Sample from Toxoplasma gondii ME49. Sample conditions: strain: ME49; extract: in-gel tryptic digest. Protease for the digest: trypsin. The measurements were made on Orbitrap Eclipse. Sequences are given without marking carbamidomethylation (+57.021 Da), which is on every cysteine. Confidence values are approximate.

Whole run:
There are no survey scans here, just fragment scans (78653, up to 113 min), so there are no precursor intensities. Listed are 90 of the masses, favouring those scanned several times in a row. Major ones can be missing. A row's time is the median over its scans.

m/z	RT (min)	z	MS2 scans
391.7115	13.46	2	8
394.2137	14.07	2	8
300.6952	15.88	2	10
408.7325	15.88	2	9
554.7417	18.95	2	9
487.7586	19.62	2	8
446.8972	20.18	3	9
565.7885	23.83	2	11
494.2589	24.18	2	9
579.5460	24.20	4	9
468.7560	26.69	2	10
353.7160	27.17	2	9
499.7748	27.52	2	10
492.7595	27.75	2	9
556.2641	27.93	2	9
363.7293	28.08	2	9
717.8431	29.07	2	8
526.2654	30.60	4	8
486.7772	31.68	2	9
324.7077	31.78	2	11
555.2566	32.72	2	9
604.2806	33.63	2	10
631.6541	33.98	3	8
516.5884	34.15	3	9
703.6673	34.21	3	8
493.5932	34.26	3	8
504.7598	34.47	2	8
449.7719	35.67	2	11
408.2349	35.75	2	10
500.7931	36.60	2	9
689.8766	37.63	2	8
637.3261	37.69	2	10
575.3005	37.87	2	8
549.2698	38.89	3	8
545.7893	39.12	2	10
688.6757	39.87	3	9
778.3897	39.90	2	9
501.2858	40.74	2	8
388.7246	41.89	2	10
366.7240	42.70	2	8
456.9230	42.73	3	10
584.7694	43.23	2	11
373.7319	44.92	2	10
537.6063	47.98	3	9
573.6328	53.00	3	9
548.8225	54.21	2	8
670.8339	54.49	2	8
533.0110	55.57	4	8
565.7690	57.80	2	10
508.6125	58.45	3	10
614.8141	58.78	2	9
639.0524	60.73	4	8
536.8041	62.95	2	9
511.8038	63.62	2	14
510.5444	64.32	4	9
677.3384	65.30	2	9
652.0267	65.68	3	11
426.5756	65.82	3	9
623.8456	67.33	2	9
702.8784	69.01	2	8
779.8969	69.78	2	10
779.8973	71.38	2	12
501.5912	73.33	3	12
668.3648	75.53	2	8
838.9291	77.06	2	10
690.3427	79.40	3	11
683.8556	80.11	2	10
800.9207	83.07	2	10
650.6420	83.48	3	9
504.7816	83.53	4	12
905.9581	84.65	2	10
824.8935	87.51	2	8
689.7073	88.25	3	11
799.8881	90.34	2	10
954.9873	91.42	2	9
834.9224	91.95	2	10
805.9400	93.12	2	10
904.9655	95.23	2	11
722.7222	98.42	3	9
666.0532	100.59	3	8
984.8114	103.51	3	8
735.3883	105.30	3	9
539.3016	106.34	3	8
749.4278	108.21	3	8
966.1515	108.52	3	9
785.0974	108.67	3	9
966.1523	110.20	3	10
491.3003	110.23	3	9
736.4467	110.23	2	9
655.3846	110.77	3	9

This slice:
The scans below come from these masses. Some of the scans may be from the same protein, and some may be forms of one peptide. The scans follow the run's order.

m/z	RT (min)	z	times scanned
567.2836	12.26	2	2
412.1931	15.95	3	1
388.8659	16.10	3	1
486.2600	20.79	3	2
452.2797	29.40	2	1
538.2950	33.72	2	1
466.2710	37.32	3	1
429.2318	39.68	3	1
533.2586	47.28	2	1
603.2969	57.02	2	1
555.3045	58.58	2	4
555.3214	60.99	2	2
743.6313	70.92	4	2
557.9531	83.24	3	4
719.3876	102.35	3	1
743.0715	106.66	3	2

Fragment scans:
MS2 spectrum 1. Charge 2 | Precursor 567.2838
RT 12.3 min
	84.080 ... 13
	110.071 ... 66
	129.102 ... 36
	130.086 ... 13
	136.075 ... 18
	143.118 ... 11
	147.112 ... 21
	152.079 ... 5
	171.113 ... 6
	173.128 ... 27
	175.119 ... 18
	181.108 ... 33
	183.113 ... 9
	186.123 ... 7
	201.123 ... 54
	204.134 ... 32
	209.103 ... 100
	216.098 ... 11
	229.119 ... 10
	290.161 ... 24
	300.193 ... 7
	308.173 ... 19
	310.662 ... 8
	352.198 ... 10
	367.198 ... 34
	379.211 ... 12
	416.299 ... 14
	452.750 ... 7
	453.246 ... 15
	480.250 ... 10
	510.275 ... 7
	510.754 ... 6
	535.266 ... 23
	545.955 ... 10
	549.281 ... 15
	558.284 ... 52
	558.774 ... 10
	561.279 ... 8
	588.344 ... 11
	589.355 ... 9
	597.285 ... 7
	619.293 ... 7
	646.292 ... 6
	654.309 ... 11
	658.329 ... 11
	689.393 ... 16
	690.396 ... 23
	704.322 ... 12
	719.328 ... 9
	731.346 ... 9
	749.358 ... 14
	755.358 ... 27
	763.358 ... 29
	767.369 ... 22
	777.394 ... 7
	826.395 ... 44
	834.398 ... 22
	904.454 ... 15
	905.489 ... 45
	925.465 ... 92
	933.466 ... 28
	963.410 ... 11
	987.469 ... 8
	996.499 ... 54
Matches: {"HAVATGTEYGK": "firm, 99%"}
Source protein: Adenylate kinase, putative (TGME49_224900, A0A125YJX9)
Annotation: Imm-K-NH3 84.080 | Imm-H 110.071 | y1-H2O 129.102 | y1-NH3 130.086 | Imm-Y 136.075 | AV-CO internal 143.118 | y1 147.112 | AV internal 171.113 | a2 181.108 | y2-H2O 186.123 | y2 204.134 | b2 209.103 | b3-H2O 290.161 | b3 308.173 | b7-H2O^2+ 310.662 | y3 367.198 | b4 379.211 | precursor-H2O^2+ 558.284 | precursor-NH3^2+ 558.774 | y5 597.285 | y6 654.309 | b8-H2O 749.358 | y7 755.358 | b8 767.369 | y8 826.395 | y9 925.465 | y10 996.499

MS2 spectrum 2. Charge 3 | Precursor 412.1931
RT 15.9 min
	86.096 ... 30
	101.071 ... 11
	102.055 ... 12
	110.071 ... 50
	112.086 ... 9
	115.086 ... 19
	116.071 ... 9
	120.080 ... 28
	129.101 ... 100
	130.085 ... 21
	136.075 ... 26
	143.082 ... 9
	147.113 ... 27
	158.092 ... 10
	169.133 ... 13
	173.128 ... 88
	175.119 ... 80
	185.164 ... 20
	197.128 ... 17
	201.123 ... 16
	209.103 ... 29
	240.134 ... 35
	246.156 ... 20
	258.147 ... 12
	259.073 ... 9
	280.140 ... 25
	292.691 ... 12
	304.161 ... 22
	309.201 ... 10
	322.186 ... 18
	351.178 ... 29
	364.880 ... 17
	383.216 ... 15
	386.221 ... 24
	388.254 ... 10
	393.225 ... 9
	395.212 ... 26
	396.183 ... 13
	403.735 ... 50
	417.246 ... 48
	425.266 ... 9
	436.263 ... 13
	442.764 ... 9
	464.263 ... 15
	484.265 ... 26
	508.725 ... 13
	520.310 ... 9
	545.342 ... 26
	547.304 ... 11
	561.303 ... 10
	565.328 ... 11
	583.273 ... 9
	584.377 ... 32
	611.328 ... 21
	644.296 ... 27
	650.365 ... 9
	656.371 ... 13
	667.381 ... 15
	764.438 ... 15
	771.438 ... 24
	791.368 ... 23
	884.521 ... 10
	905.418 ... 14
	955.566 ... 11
Matches: {"TVENFCTHAR": "firm, 99%"}
Source protein: peptidylprolyl isomerase (TGME49_320640, S8FD30)
Annotation: Imm-E 102.055 | Imm-H 110.071 | Imm-R-NH3 112.086 | Imm-F 120.080 | y1-NH3 158.092 | a2 173.128 | y1 175.119 | b2 201.123 | y2 246.156 | y3 383.216 | y6^2+ 396.183 | y4 484.265 | y8-H2O^2+ 508.725 | y5 644.296 | y6 791.368 | y7 905.418

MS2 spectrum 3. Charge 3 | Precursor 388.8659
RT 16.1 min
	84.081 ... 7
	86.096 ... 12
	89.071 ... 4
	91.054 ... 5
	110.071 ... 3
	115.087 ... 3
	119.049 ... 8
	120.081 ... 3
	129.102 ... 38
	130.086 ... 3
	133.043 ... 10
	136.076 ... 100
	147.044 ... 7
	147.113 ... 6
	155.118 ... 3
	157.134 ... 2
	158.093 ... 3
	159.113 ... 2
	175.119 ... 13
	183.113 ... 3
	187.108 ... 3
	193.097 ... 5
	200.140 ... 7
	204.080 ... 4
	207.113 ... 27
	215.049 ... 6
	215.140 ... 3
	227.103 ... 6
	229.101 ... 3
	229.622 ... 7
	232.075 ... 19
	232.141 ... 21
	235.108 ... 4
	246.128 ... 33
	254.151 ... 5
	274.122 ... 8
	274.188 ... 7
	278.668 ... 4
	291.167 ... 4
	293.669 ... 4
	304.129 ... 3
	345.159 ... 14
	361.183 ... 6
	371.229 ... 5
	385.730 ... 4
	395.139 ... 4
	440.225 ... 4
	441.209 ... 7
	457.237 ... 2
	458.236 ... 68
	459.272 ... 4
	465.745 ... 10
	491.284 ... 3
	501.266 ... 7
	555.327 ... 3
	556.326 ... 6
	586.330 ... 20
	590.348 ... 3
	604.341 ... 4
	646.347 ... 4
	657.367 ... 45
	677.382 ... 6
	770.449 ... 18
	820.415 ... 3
Matches: {"YACLAKPEGR": "firm, 99%"}
Source protein: Adenylate kinase, putative (TGME49_224900, A0A125YJX9)
Annotation: Imm-K-NH3 84.081 | Imm-L/I 86.096 | Imm-C(cam) 133.043 | Imm-Y 136.076 | y1-NH3 158.093 | y1 175.119 | AK internal 200.140 | AC-CO internal 204.080 | a2 207.113 | PE internal 227.103 | y4^2+ 229.622 | AC internal 232.075 | y2 232.141 | b2 235.108 | CL-CO internal 246.128 | CL internal 274.122 | y5^2+ 293.669 | ACL internal 345.159 | y3 361.183 | y7^2+ 385.730 | b3 395.139 | y4-H2O 440.225 | y4-NH3 441.209 | y4 458.236 | y8^2+ 465.745 | y9^2+ 501.266 | y5 586.330 | y6 657.367 | y7 770.449

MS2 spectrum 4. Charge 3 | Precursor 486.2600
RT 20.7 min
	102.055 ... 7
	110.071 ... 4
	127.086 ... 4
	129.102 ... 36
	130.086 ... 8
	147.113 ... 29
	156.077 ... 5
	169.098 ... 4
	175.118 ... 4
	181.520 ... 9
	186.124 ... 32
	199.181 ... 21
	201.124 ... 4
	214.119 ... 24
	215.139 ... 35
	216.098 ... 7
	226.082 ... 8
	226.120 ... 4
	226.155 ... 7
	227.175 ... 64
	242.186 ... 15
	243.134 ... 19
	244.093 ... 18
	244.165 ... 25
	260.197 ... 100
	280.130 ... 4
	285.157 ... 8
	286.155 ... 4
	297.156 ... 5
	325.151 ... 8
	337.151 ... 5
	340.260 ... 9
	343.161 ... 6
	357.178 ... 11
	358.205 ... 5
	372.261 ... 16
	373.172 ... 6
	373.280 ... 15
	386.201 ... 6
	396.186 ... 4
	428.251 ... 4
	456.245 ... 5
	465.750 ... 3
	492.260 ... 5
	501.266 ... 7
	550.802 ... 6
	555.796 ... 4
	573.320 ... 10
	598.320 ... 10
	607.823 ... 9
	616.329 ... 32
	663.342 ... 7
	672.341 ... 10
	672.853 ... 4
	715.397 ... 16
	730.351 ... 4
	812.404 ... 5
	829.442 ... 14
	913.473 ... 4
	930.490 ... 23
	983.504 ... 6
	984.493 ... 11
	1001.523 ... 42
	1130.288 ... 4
Matches: {"IENVATNVEDKPK": "firm, 99%"}
Source protein: peptidylprolyl isomerase (TGME49_320640, S8FD30)
Annotation: Imm-E 102.055 | y1-H2O 129.102 | y1-NH3 130.086 | y1 147.113 | NV-CO internal 186.124 | NV internal 214.119 | a2 215.139 | TN internal 216.098 | EN-H2O internal 226.082 | y2-H2O 226.155 | b2 243.134 | EN internal 244.093 | y2 244.165 | NVA internal 285.157 | ENV-H2O internal 325.151 | ENV internal 343.161 | b3 357.178 | y6^2+ 358.205 | y3 372.261 | EDK internal 373.172 | NVAT internal 386.201 | a4 428.251 | b4 456.245 | y8^2+ 465.750 | y9-H2O^2+ 492.260 | y9^2+ 501.266 | y10^2+ 550.802 | y5-H2O 598.320 | y11^2+ 607.823 | y5 616.329 | y12-H2O^2+ 663.342 | y12^2+ 672.341 | y6 715.397 | y7 829.442 | y8 930.490 | y9-NH3 984.493 | y9 1001.523

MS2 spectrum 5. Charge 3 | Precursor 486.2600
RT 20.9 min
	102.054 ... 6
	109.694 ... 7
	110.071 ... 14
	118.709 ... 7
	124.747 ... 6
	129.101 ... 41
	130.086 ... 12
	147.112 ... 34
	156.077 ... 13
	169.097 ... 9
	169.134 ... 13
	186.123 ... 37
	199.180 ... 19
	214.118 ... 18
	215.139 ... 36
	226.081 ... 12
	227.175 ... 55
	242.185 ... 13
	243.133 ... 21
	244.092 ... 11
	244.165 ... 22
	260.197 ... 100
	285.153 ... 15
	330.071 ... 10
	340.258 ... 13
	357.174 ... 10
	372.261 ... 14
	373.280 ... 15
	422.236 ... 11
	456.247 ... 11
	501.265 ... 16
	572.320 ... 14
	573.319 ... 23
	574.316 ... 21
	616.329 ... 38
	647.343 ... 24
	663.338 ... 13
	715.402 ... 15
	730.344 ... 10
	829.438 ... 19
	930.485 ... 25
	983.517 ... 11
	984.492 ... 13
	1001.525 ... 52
The same precursor as scan 4 and at about the same time. Shared peaks include scan 4's y2, y3, y5, y6, y7, y8, y9 and y9^2+.
Matches: {"IENVATNVEDKPK": "firm, 99%"}
Source protein: peptidylprolyl isomerase (TGME49_320640, S8FD30)
Annotation: Imm-E 102.054 | y1-H2O 129.101 | y1-NH3 130.086 | y1 147.112 | NV-CO internal 186.123 | NV internal 214.118 | a2 215.139 | EN-H2O internal 226.081 | b2 243.133 | EN internal 244.092 | y2 244.165 | NVA internal 285.153 | b3 357.174 | y3 372.261 | b4 456.247 | y9^2+ 501.265 | y5 616.329 | y12-H2O^2+ 663.338 | y6 715.402 | y7 829.438 | y8 930.485 | y9-H2O 983.517 | y9-NH3 984.492 | y9 1001.525

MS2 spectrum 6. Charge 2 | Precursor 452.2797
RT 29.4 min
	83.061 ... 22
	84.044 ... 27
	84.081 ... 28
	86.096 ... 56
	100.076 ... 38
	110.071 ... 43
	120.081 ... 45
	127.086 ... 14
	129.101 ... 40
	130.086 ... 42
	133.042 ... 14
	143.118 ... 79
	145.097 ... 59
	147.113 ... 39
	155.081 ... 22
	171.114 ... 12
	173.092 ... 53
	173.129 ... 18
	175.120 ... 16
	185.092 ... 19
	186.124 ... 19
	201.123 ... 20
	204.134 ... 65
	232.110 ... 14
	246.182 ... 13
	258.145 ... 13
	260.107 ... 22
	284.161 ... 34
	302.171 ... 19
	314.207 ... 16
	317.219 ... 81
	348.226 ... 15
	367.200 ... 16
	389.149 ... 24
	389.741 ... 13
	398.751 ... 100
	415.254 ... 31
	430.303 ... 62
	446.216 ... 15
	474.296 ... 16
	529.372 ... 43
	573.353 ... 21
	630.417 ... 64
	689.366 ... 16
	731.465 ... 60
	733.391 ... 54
Matches: {"ATTTVILGK": "firm, 99%"}
Source protein: peptidylprolyl isomerase (TGME49_320640, S8FD30)
Annotation: Imm-K-NH3 84.081 | Imm-L/I 86.096 | y1-H2O 129.101 | y1-NH3 130.086 | LG-CO internal 143.118 | a2 145.097 | y1 147.113 | b2-H2O 155.081 | LG internal 171.114 | b2 173.092 | TV-CO internal 173.129 | y2-H2O 186.124 | TV internal 201.123 | y2 204.134 | TTV-H2O internal 284.161 | TTV internal 302.171 | TVI internal 314.207 | y3 317.219 | TTVI internal 415.254 | y4 430.303 | y5 529.372 | y6 630.417 | y7 731.465

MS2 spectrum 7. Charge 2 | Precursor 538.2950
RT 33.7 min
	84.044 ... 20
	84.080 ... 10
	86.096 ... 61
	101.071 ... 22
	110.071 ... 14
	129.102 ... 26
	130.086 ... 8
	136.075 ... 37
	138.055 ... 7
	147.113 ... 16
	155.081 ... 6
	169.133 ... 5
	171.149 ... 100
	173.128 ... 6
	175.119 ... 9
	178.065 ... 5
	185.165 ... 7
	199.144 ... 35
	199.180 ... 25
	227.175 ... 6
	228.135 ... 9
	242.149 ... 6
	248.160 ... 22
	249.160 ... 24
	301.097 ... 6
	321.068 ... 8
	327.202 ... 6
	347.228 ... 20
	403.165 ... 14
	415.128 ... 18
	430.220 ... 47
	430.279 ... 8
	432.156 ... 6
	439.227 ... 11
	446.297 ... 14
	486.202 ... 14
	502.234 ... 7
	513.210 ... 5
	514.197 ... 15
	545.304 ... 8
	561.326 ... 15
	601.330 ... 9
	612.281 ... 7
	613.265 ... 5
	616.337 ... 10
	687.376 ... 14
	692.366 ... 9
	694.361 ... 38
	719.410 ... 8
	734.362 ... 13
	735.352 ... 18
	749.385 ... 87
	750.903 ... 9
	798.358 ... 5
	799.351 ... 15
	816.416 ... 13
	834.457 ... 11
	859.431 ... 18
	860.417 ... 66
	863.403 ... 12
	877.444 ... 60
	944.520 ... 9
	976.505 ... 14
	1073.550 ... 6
Matches: {"VVQGMDVVTK": "firm, 99%"}
Source protein: peptidylprolyl isomerase (TGME49_320640, S8FD30)
Annotation: Imm-Q-NH3 84.044 | Imm-K-NH3 84.080 | Imm-Q 101.071 | y1-H2O 129.102 | y1-NH3 130.086 | y1 147.113 | a2 171.149 | b2 199.144 | VQ internal 228.135 | y2 248.160 | b3 327.202 | y3 347.228 | GMDV internal 403.165 | y8-H2O^2+ 430.220 | QGMD internal 432.156 | y8^2+ 439.227 | y4 446.297 | y5 561.326 | b6-H2O 612.281 | b6-NH3 613.265 | y6 692.366 | y7 749.385 | y8-H2O 859.431 | y8-NH3 860.417 | y8 877.444 | y9 976.505
Looks chimeric with: LLGEKEKEAADLAAR [z=3] - y1 175.119 | b2 227.175 | y4 430.279 | y5 545.304 | y6 616.337 | y7 687.376 | y8 816.416 | y9 944.520 | y10 1073.550

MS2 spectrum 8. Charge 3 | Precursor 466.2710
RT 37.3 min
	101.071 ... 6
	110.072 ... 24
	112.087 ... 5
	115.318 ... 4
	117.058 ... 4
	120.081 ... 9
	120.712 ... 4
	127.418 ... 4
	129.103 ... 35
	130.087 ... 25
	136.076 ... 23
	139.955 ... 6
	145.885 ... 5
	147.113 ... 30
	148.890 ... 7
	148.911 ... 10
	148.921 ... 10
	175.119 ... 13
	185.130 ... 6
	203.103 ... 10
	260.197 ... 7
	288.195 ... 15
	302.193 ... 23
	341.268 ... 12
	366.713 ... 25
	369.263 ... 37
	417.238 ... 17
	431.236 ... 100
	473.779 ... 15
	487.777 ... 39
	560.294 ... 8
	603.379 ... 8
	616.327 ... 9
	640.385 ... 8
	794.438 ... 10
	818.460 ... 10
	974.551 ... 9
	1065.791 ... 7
Matches: {"RLVPHEELYLK": "firm, 99%"}
Source protein: peptidylprolyl isomerase (TGME49_320640, S8FD30)
Annotation: Imm-H 110.072 | Imm-R-NH3 112.087 | y1-H2O 129.103 | y1-NH3 130.087 | Imm-Y 136.076 | y1 147.113 | y2 260.197 | b5^2+ 302.193 | a3 341.268 | b6^2+ 366.713 | b3 369.263 | b7^2+ 431.236 | b8^2+ 487.777 | b5 603.379 | y6 794.438 | b8 974.551

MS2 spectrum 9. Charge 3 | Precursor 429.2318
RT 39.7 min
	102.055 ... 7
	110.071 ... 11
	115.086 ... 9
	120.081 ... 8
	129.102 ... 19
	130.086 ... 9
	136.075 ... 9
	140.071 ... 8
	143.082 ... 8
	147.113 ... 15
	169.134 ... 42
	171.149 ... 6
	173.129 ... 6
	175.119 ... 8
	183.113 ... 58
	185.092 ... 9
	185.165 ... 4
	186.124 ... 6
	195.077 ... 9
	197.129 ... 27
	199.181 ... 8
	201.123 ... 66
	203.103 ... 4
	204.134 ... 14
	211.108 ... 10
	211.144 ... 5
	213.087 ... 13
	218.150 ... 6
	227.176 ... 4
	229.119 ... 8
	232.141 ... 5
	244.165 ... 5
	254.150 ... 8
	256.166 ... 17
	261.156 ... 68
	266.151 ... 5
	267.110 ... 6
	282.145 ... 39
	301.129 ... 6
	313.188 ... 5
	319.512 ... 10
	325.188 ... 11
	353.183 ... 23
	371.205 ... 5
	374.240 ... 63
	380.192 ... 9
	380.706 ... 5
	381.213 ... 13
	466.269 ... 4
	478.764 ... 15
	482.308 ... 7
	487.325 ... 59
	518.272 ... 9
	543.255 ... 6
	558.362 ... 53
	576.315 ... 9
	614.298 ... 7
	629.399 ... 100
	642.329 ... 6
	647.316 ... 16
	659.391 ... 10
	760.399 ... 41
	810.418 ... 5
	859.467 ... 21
Matches: {"ETVPVIEHYAK": "firm, 99%"}
Source protein: Adenylate kinase, putative (TGME49_224900, A0A125YJX9)
Annotation: a1 102.055 | Imm-H 110.071 | y1-H2O 129.102 | y1-NH3 130.086 | Imm-Y 136.075 | y1 147.113 | y2-NH3 201.123 | a2 203.103 | b2-H2O 213.087 | y2 218.150 | y8^3+ 319.512 | IEH internal 380.192 | y6^2+ 380.706 | y3 381.213 | y8^2+ 478.764 | y4 518.272 | IEHY internal 543.255 | PVIEH internal 576.315 | y5 647.316 | y6 760.399 | y7 859.467
Looks chimeric with: EVAALLGGK [z=2] - y2 204.134 | b2 229.119 | y3 261.156 | y4 374.240 | y5 487.325 | y6 558.362 | y7 629.399

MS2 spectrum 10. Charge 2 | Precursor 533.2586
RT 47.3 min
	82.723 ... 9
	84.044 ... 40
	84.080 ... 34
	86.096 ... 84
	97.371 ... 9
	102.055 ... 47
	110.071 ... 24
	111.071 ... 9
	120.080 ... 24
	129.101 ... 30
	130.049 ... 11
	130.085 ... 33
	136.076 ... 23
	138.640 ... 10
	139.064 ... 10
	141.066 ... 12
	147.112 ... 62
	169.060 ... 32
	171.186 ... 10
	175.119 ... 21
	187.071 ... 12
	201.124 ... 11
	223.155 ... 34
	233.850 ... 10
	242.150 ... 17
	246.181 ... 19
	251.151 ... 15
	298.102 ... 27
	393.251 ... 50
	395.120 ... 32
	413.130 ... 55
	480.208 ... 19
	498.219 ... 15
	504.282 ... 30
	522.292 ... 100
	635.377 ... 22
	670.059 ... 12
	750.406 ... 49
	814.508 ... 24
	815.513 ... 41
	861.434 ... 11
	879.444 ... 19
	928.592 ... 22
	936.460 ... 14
Matches: {"EGEDIEFVK": "firm, 99%"}
Source protein: peptidylprolyl isomerase (TGME49_320640, S8FD30)
Annotation: Imm-E-H2O 84.044 | Imm-K-NH3 84.080 | Imm-L/I 86.096 | a1 102.055 | Imm-F 120.080 | y1-H2O 129.101 | y1-NH3 130.085 | y1 147.112 | b2-H2O 169.060 | b2 187.071 | y2 246.181 | b3-H2O 298.102 | y3 393.251 | b4-H2O 413.130 | y4-H2O 504.282 | y4 522.292 | y5 635.377 | y6 750.406 | y7-H2O 861.434 | y7 879.444 | y8 936.460

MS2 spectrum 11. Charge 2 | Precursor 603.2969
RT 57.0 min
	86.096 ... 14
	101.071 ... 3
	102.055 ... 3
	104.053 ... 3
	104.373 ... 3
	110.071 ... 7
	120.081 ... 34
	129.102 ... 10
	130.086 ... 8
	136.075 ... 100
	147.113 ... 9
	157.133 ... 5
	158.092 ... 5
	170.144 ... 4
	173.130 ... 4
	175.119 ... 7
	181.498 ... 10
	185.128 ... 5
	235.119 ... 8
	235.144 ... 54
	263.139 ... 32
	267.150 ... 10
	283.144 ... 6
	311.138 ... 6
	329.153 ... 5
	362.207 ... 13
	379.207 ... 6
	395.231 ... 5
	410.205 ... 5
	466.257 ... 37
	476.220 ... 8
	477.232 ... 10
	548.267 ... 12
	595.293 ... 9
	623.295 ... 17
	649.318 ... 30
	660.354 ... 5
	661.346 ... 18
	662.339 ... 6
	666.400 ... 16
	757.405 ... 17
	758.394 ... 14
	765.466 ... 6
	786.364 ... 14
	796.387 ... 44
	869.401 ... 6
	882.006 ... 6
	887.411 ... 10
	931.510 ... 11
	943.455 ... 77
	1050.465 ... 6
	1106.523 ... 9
Matches: {"VYFFTADSQK": "firm, 99%"}
Source protein: peptidylprolyl isomerase (TGME49_320640, S8FD30)
Annotation: Imm-Q 101.071 | Imm-F 120.081 | y1-H2O 129.102 | y1-NH3 130.086 | Imm-Y 136.075 | y1 147.113 | a2 235.144 | b2 263.139 | YF-CO internal 283.144 | YF internal 311.138 | y3 362.207 | b3 410.205 | y4 477.232 | y5 548.267 | y6 649.318 | y7 796.387 | y8 943.455 | y9 1106.523
Looks chimeric with: RGDFFYTYPHQFTK [z=3] - y3 395.231 | b5 623.295 | y6 757.405 | b6 786.364 | b7 887.411

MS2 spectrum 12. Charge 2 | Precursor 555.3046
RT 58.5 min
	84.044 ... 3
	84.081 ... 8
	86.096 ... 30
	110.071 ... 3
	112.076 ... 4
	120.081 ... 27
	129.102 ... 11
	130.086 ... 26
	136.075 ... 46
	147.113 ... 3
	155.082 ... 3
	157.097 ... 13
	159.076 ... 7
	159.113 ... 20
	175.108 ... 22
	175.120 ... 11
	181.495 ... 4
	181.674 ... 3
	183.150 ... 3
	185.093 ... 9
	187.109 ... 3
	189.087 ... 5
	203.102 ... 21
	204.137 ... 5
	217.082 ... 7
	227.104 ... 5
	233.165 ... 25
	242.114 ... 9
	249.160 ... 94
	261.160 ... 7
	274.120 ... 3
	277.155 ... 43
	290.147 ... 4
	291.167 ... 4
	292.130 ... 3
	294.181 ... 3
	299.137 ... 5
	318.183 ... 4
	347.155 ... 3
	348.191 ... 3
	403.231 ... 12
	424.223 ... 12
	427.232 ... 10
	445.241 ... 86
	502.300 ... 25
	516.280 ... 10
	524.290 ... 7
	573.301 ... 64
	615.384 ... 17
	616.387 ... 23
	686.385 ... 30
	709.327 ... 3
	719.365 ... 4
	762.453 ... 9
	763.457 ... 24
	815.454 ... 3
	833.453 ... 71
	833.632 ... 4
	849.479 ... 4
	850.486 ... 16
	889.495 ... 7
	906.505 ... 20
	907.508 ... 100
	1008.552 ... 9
Matches: {"YIFIGAPGSGK": "firm, 99%"}
Source protein: Adenylate kinase, putative (TGME49_224900, A0A125YJX9)
Annotation: Imm-K-NH3 84.081 | Imm-L/I 86.096 | Imm-F 120.081 | y1-H2O 129.102 | y1-NH3 130.086 | Imm-Y 136.075 | y1 147.113 | PG internal 155.082 | y2-NH3 187.109 | y2 204.137 | IF-CO internal 233.165 | PGS internal 242.114 | a2 249.160 | IF internal 261.160 | b2 277.155 | y3 291.167 | PGSG internal 299.137 | FIG internal 318.183 | y4 348.191 | b3 424.223 | y5-H2O 427.232 | y5 445.241 | y6 516.280 | y7 573.301 | y8 686.385 | y9 833.453

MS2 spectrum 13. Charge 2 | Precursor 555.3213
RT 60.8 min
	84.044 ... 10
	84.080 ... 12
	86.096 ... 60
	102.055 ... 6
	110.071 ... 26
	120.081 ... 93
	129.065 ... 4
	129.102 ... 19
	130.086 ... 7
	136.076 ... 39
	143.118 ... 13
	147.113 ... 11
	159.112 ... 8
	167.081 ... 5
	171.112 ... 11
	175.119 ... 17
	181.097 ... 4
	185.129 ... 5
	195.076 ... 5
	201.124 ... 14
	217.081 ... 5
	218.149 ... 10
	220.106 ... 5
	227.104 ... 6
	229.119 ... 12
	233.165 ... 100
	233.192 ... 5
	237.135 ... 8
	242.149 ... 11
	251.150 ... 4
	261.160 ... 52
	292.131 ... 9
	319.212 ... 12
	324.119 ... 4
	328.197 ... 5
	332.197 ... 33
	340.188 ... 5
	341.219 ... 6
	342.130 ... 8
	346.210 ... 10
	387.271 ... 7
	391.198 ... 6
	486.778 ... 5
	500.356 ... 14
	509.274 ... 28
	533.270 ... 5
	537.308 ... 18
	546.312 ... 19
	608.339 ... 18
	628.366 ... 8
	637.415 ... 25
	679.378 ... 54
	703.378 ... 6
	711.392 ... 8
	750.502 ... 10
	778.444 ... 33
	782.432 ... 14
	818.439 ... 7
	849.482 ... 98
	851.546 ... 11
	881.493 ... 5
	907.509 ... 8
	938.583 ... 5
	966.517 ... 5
Matches: {"FLAVAVYQAK": "firm, 99%"}
Source protein: peptidylprolyl isomerase (TGME49_320640, S8FD30)
Annotation: Imm-Q-NH3 84.044 | Imm-K-NH3 84.080 | Imm-L/I 86.096 | Imm-F 120.081 | y1-H2O 129.102 | y1-NH3 130.086 | Imm-Y 136.076 | AV-CO internal 143.118 | y1 147.113 | AV internal 171.112 | LA internal 185.129 | y2-NH3 201.124 | y2 218.149 | a2 233.165 | AVA internal 242.149 | b2 261.160 | YQ internal 292.131 | y3-H2O 328.197 | b3 332.197 | y6^2+ 340.188 | AVAV internal 341.219 | y3 346.210 | VYQ internal 391.198 | y4 509.274 | precursor-H2O^2+ 546.312 | y5 608.339 | y6 679.378 | y7 778.444 | y8 849.482

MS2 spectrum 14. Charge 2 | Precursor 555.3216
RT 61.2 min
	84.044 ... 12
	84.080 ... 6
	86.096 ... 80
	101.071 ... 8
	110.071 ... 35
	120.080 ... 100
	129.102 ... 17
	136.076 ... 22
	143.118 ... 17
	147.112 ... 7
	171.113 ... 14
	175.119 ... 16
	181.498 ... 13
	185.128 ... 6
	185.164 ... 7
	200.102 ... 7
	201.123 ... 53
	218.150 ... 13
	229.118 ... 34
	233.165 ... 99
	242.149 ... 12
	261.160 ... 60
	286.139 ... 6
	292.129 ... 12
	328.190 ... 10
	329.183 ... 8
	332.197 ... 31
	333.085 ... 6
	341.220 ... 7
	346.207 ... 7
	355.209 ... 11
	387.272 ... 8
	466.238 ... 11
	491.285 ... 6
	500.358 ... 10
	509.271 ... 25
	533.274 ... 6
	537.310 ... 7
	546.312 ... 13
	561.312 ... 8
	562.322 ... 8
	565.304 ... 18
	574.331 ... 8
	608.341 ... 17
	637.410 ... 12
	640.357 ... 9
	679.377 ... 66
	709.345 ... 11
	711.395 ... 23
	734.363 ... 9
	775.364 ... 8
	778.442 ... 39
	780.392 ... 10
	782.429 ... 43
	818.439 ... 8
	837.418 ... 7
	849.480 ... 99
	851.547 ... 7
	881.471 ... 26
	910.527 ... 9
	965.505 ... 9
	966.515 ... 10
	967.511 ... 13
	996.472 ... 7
Same precursor as scan 13 and at about the same time. The peaks in common include that scan's y1, y2, y3, y4, y5, y6, y7 and y8.
Matches: {"FLAVAVYQAK": "firm, 99%"}
Source protein: peptidylprolyl isomerase (TGME49_320640, S8FD30)
Annotation: Imm-Q-NH3 84.044 | Imm-K-NH3 84.080 | Imm-L/I 86.096 | Imm-Q 101.071 | Imm-F 120.080 | y1-H2O 129.102 | Imm-Y 136.076 | AV-CO internal 143.118 | y1 147.112 | AV internal 171.113 | LA internal 185.128 | QA internal 200.102 | y2-NH3 201.123 | y2 218.150 | a2 233.165 | AVA internal 242.149 | b2 261.160 | YQ internal 292.129 | y3-NH3 329.183 | b3 332.197 | AVAV internal 341.220 | y3 346.207 | y4 509.271 | precursor-H2O^2+ 546.312 | y5 608.341 | y6 679.377 | y7 778.442 | y8 849.480

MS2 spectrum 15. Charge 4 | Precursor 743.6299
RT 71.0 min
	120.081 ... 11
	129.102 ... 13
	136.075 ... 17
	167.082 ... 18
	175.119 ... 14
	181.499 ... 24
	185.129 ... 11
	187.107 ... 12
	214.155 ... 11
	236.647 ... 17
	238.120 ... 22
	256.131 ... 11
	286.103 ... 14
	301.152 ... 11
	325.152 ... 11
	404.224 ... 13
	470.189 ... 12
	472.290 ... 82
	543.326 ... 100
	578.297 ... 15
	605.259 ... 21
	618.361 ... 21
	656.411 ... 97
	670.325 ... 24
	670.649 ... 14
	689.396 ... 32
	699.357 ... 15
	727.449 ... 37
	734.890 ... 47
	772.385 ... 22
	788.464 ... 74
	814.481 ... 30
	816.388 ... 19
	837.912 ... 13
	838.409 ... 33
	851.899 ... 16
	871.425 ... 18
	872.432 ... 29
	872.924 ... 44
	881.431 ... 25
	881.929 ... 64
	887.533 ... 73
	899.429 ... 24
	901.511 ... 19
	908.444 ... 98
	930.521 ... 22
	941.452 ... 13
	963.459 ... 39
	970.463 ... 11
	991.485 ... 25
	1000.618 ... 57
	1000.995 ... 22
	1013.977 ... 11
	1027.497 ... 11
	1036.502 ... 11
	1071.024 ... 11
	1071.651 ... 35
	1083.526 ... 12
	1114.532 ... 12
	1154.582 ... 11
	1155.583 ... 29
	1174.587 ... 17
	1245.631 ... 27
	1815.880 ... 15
Matches: {"DVFNEKPSKEEQEALAPSASSAIAPSLR": "good, 90%"}
Source protein: peptidylprolyl isomerase (TGME49_320640, S8FD30)
Annotation: Imm-F 120.081 | y1 175.119 | AL internal 185.129 | a2 187.107 | y4^2+ 236.647 | APS-H2O internal 238.120 | APS internal 256.131 | y4 472.290 | y5 543.326 | b5 605.259 | y6 656.411 | y7 727.449 | y8 814.481 | b14^2+ 816.388 | b15^2+ 872.924 | b8-H2O 899.429 | y9 901.511 | b16^2+ 908.444 | b18-H2O^2+ 991.485 | b19-NH3^2+ 1027.497 | b21-NH3^2+ 1114.532 | b10 1174.587 | b16 1815.880

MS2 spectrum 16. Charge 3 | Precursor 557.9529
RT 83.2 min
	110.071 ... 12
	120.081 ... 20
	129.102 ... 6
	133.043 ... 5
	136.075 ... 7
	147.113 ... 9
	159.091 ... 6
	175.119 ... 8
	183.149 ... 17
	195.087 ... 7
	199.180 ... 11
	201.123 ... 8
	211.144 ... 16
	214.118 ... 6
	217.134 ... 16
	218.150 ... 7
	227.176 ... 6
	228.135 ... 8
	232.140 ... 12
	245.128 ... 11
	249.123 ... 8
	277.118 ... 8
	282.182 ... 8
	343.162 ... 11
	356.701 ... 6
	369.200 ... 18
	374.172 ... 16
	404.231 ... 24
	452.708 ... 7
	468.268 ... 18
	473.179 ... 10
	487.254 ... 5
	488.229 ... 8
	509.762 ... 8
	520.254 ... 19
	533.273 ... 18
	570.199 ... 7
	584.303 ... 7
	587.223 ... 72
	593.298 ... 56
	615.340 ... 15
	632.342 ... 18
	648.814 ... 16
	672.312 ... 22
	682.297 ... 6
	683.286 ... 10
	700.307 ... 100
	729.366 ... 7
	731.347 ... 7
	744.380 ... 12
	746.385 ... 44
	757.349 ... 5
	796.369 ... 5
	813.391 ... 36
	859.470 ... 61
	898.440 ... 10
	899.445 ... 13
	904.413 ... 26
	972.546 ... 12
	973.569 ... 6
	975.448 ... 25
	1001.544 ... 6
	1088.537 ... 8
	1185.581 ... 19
Matches: {"LPFEPLACEFVHGR": "good, 90%"}
Source protein: peptidylprolyl isomerase (TGME49_320640, S8FD30)
Annotation: Imm-H 110.071 | Imm-F 120.081 | Imm-C(cam) 133.043 | y1 175.119 | a2 183.149 | b2 211.144 | y2 232.140 | PLA internal 282.182 | y3 369.200 | PFE internal 374.172 | y7^2+ 452.708 | y4 468.268 | b4 487.254 | y8^2+ 488.229 | y13^3+ 520.254 | b5 584.303 | y10^2+ 593.298 | y5 615.340 | y11-H2O^2+ 648.814 | y12^2+ 731.347 | y6 744.380 | y7 904.413 | y8 975.448 | y9 1088.537 | y10 1185.581
Looks chimeric with: HGYDNLLLNVEWAK [z=3] - y1 147.113 | b2 195.087 | y2 218.150 | y3 404.231 | b4 473.179 | y4 533.273 | b5 587.223 | y5 632.342 | b6 700.307 | y6 746.385 | b7 813.391 | y7 859.470 | y8 972.546

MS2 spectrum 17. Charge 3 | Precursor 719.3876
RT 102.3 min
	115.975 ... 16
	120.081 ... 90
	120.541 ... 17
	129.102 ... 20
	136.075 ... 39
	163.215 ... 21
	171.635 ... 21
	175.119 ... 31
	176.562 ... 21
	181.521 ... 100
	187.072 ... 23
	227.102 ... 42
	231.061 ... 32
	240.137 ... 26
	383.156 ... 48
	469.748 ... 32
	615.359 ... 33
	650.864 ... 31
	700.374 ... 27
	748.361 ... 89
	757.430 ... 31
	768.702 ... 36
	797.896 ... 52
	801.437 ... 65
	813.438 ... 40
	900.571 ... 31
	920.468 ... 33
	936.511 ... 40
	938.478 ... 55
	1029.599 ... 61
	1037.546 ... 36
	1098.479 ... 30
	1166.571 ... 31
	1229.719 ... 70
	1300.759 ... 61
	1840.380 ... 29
Matches: {"EGVDLENVATVELLEELKR": "good, 90%"}
Source protein: Adenylate kinase, putative (TGME49_224900, A0A125YJX9)
Annotation: y1 175.119 | b2 187.072 | b4-H2O 383.156 | y10^2+ 615.359 | y13^2+ 757.430 | y14-NH3^2+ 813.438 | y8 1029.599 | y10 1229.719 | y11 1300.759

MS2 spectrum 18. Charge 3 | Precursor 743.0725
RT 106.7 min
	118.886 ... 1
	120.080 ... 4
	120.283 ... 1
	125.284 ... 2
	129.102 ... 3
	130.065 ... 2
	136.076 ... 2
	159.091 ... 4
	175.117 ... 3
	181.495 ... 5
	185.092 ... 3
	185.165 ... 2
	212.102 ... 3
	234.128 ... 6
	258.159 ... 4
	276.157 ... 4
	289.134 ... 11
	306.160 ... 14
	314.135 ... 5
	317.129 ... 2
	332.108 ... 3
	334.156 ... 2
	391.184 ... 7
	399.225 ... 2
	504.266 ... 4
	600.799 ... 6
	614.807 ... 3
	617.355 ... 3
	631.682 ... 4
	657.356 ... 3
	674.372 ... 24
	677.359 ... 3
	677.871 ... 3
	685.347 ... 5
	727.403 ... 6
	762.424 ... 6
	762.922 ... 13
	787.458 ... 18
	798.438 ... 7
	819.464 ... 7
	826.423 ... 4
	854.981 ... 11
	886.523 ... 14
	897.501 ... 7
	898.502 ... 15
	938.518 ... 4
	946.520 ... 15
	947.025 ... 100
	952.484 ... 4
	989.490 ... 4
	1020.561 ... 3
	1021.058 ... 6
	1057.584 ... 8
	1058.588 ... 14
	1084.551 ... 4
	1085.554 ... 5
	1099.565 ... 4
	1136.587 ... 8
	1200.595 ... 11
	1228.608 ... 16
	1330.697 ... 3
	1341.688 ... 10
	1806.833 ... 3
Matches: {"AKLDAGELVSDEIVLGLIDEK": "firm, 99%"}
Source protein: Adenylate kinase, putative (TGME49_224900, A0A125YJX9)
Annotation: y1-H2O 129.102 | y2 276.157 | SDE internal 332.108 | y3 391.184 | GELV internal 399.225 | y4 504.266 | b12^2+ 614.807 | y5 617.355 | y6-NH3 657.356 | y6 674.372 | b7 685.347 | y14-H2O^2+ 762.922 | y7 787.458 | b8 798.438 | y8 886.523 | b9 897.501 | b11 1099.565 | b12 1228.608 | y12 1330.697 | b13 1341.688

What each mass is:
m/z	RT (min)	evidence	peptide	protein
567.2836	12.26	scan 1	HAVATGTEYGK	Adenylate kinase, putative (A0A125YJX9)
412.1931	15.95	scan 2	TVENFCTHAR	peptidylprolyl isomerase (S8FD30)
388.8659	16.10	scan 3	YACLAKPEGR	Adenylate kinase, putative (A0A125YJX9)
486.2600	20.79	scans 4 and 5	IENVATNVEDKPK	peptidylprolyl isomerase (S8FD30)
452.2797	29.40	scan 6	ATTTVILGK	peptidylprolyl isomerase (S8FD30)
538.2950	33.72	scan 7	VVQGMDVVTK	peptidylprolyl isomerase (S8FD30)
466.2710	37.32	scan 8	RLVPHEELYLK	peptidylprolyl isomerase (S8FD30)
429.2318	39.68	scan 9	ETVPVIEHYAK	Adenylate kinase, putative (A0A125YJX9)
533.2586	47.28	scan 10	EGEDIEFVK	peptidylprolyl isomerase (S8FD30)
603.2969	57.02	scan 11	VYFFTADSQK	peptidylprolyl isomerase (S8FD30)
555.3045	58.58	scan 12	YIFIGAPGSGK	Adenylate kinase, putative (A0A125YJX9)
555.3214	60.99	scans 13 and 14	FLAVAVYQAK	peptidylprolyl isomerase (S8FD30)
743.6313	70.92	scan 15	DVFNEKPSKEEQEALAPSASSAIAPSLR	peptidylprolyl isomerase (S8FD30)
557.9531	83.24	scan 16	LPFEPLACEFVHGR	peptidylprolyl isomerase (S8FD30)
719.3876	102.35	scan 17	EGVDLENVATVELLEELKR	Adenylate kinase, putative (A0A125YJX9)
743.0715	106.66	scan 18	AKLDAGELVSDEIVLGLIDEK	Adenylate kinase, putative (A0A125YJX9)

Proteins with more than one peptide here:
- Scans 1, 3, 9, 12, 17 and 18: 6 peptides of Adenylate kinase, putative (TGME49_224900, A0A125YJX9). These scans cover residues 9-27, 29-49, 73-83, 87-107 and 214-224 of its 257 residues.
- Scans 2, 4, 5, 6, 7, 8, 10, 11, 13, 14, 15 and 16: 10 peptides of peptidylprolyl isomerase (TGME49_320640, S8FD30). These scans cover residues 167-177, 222-230, 278-291, 513-522, 528-536, 563-572, 580-607, 633-642 and 730-752 of its 764 residues.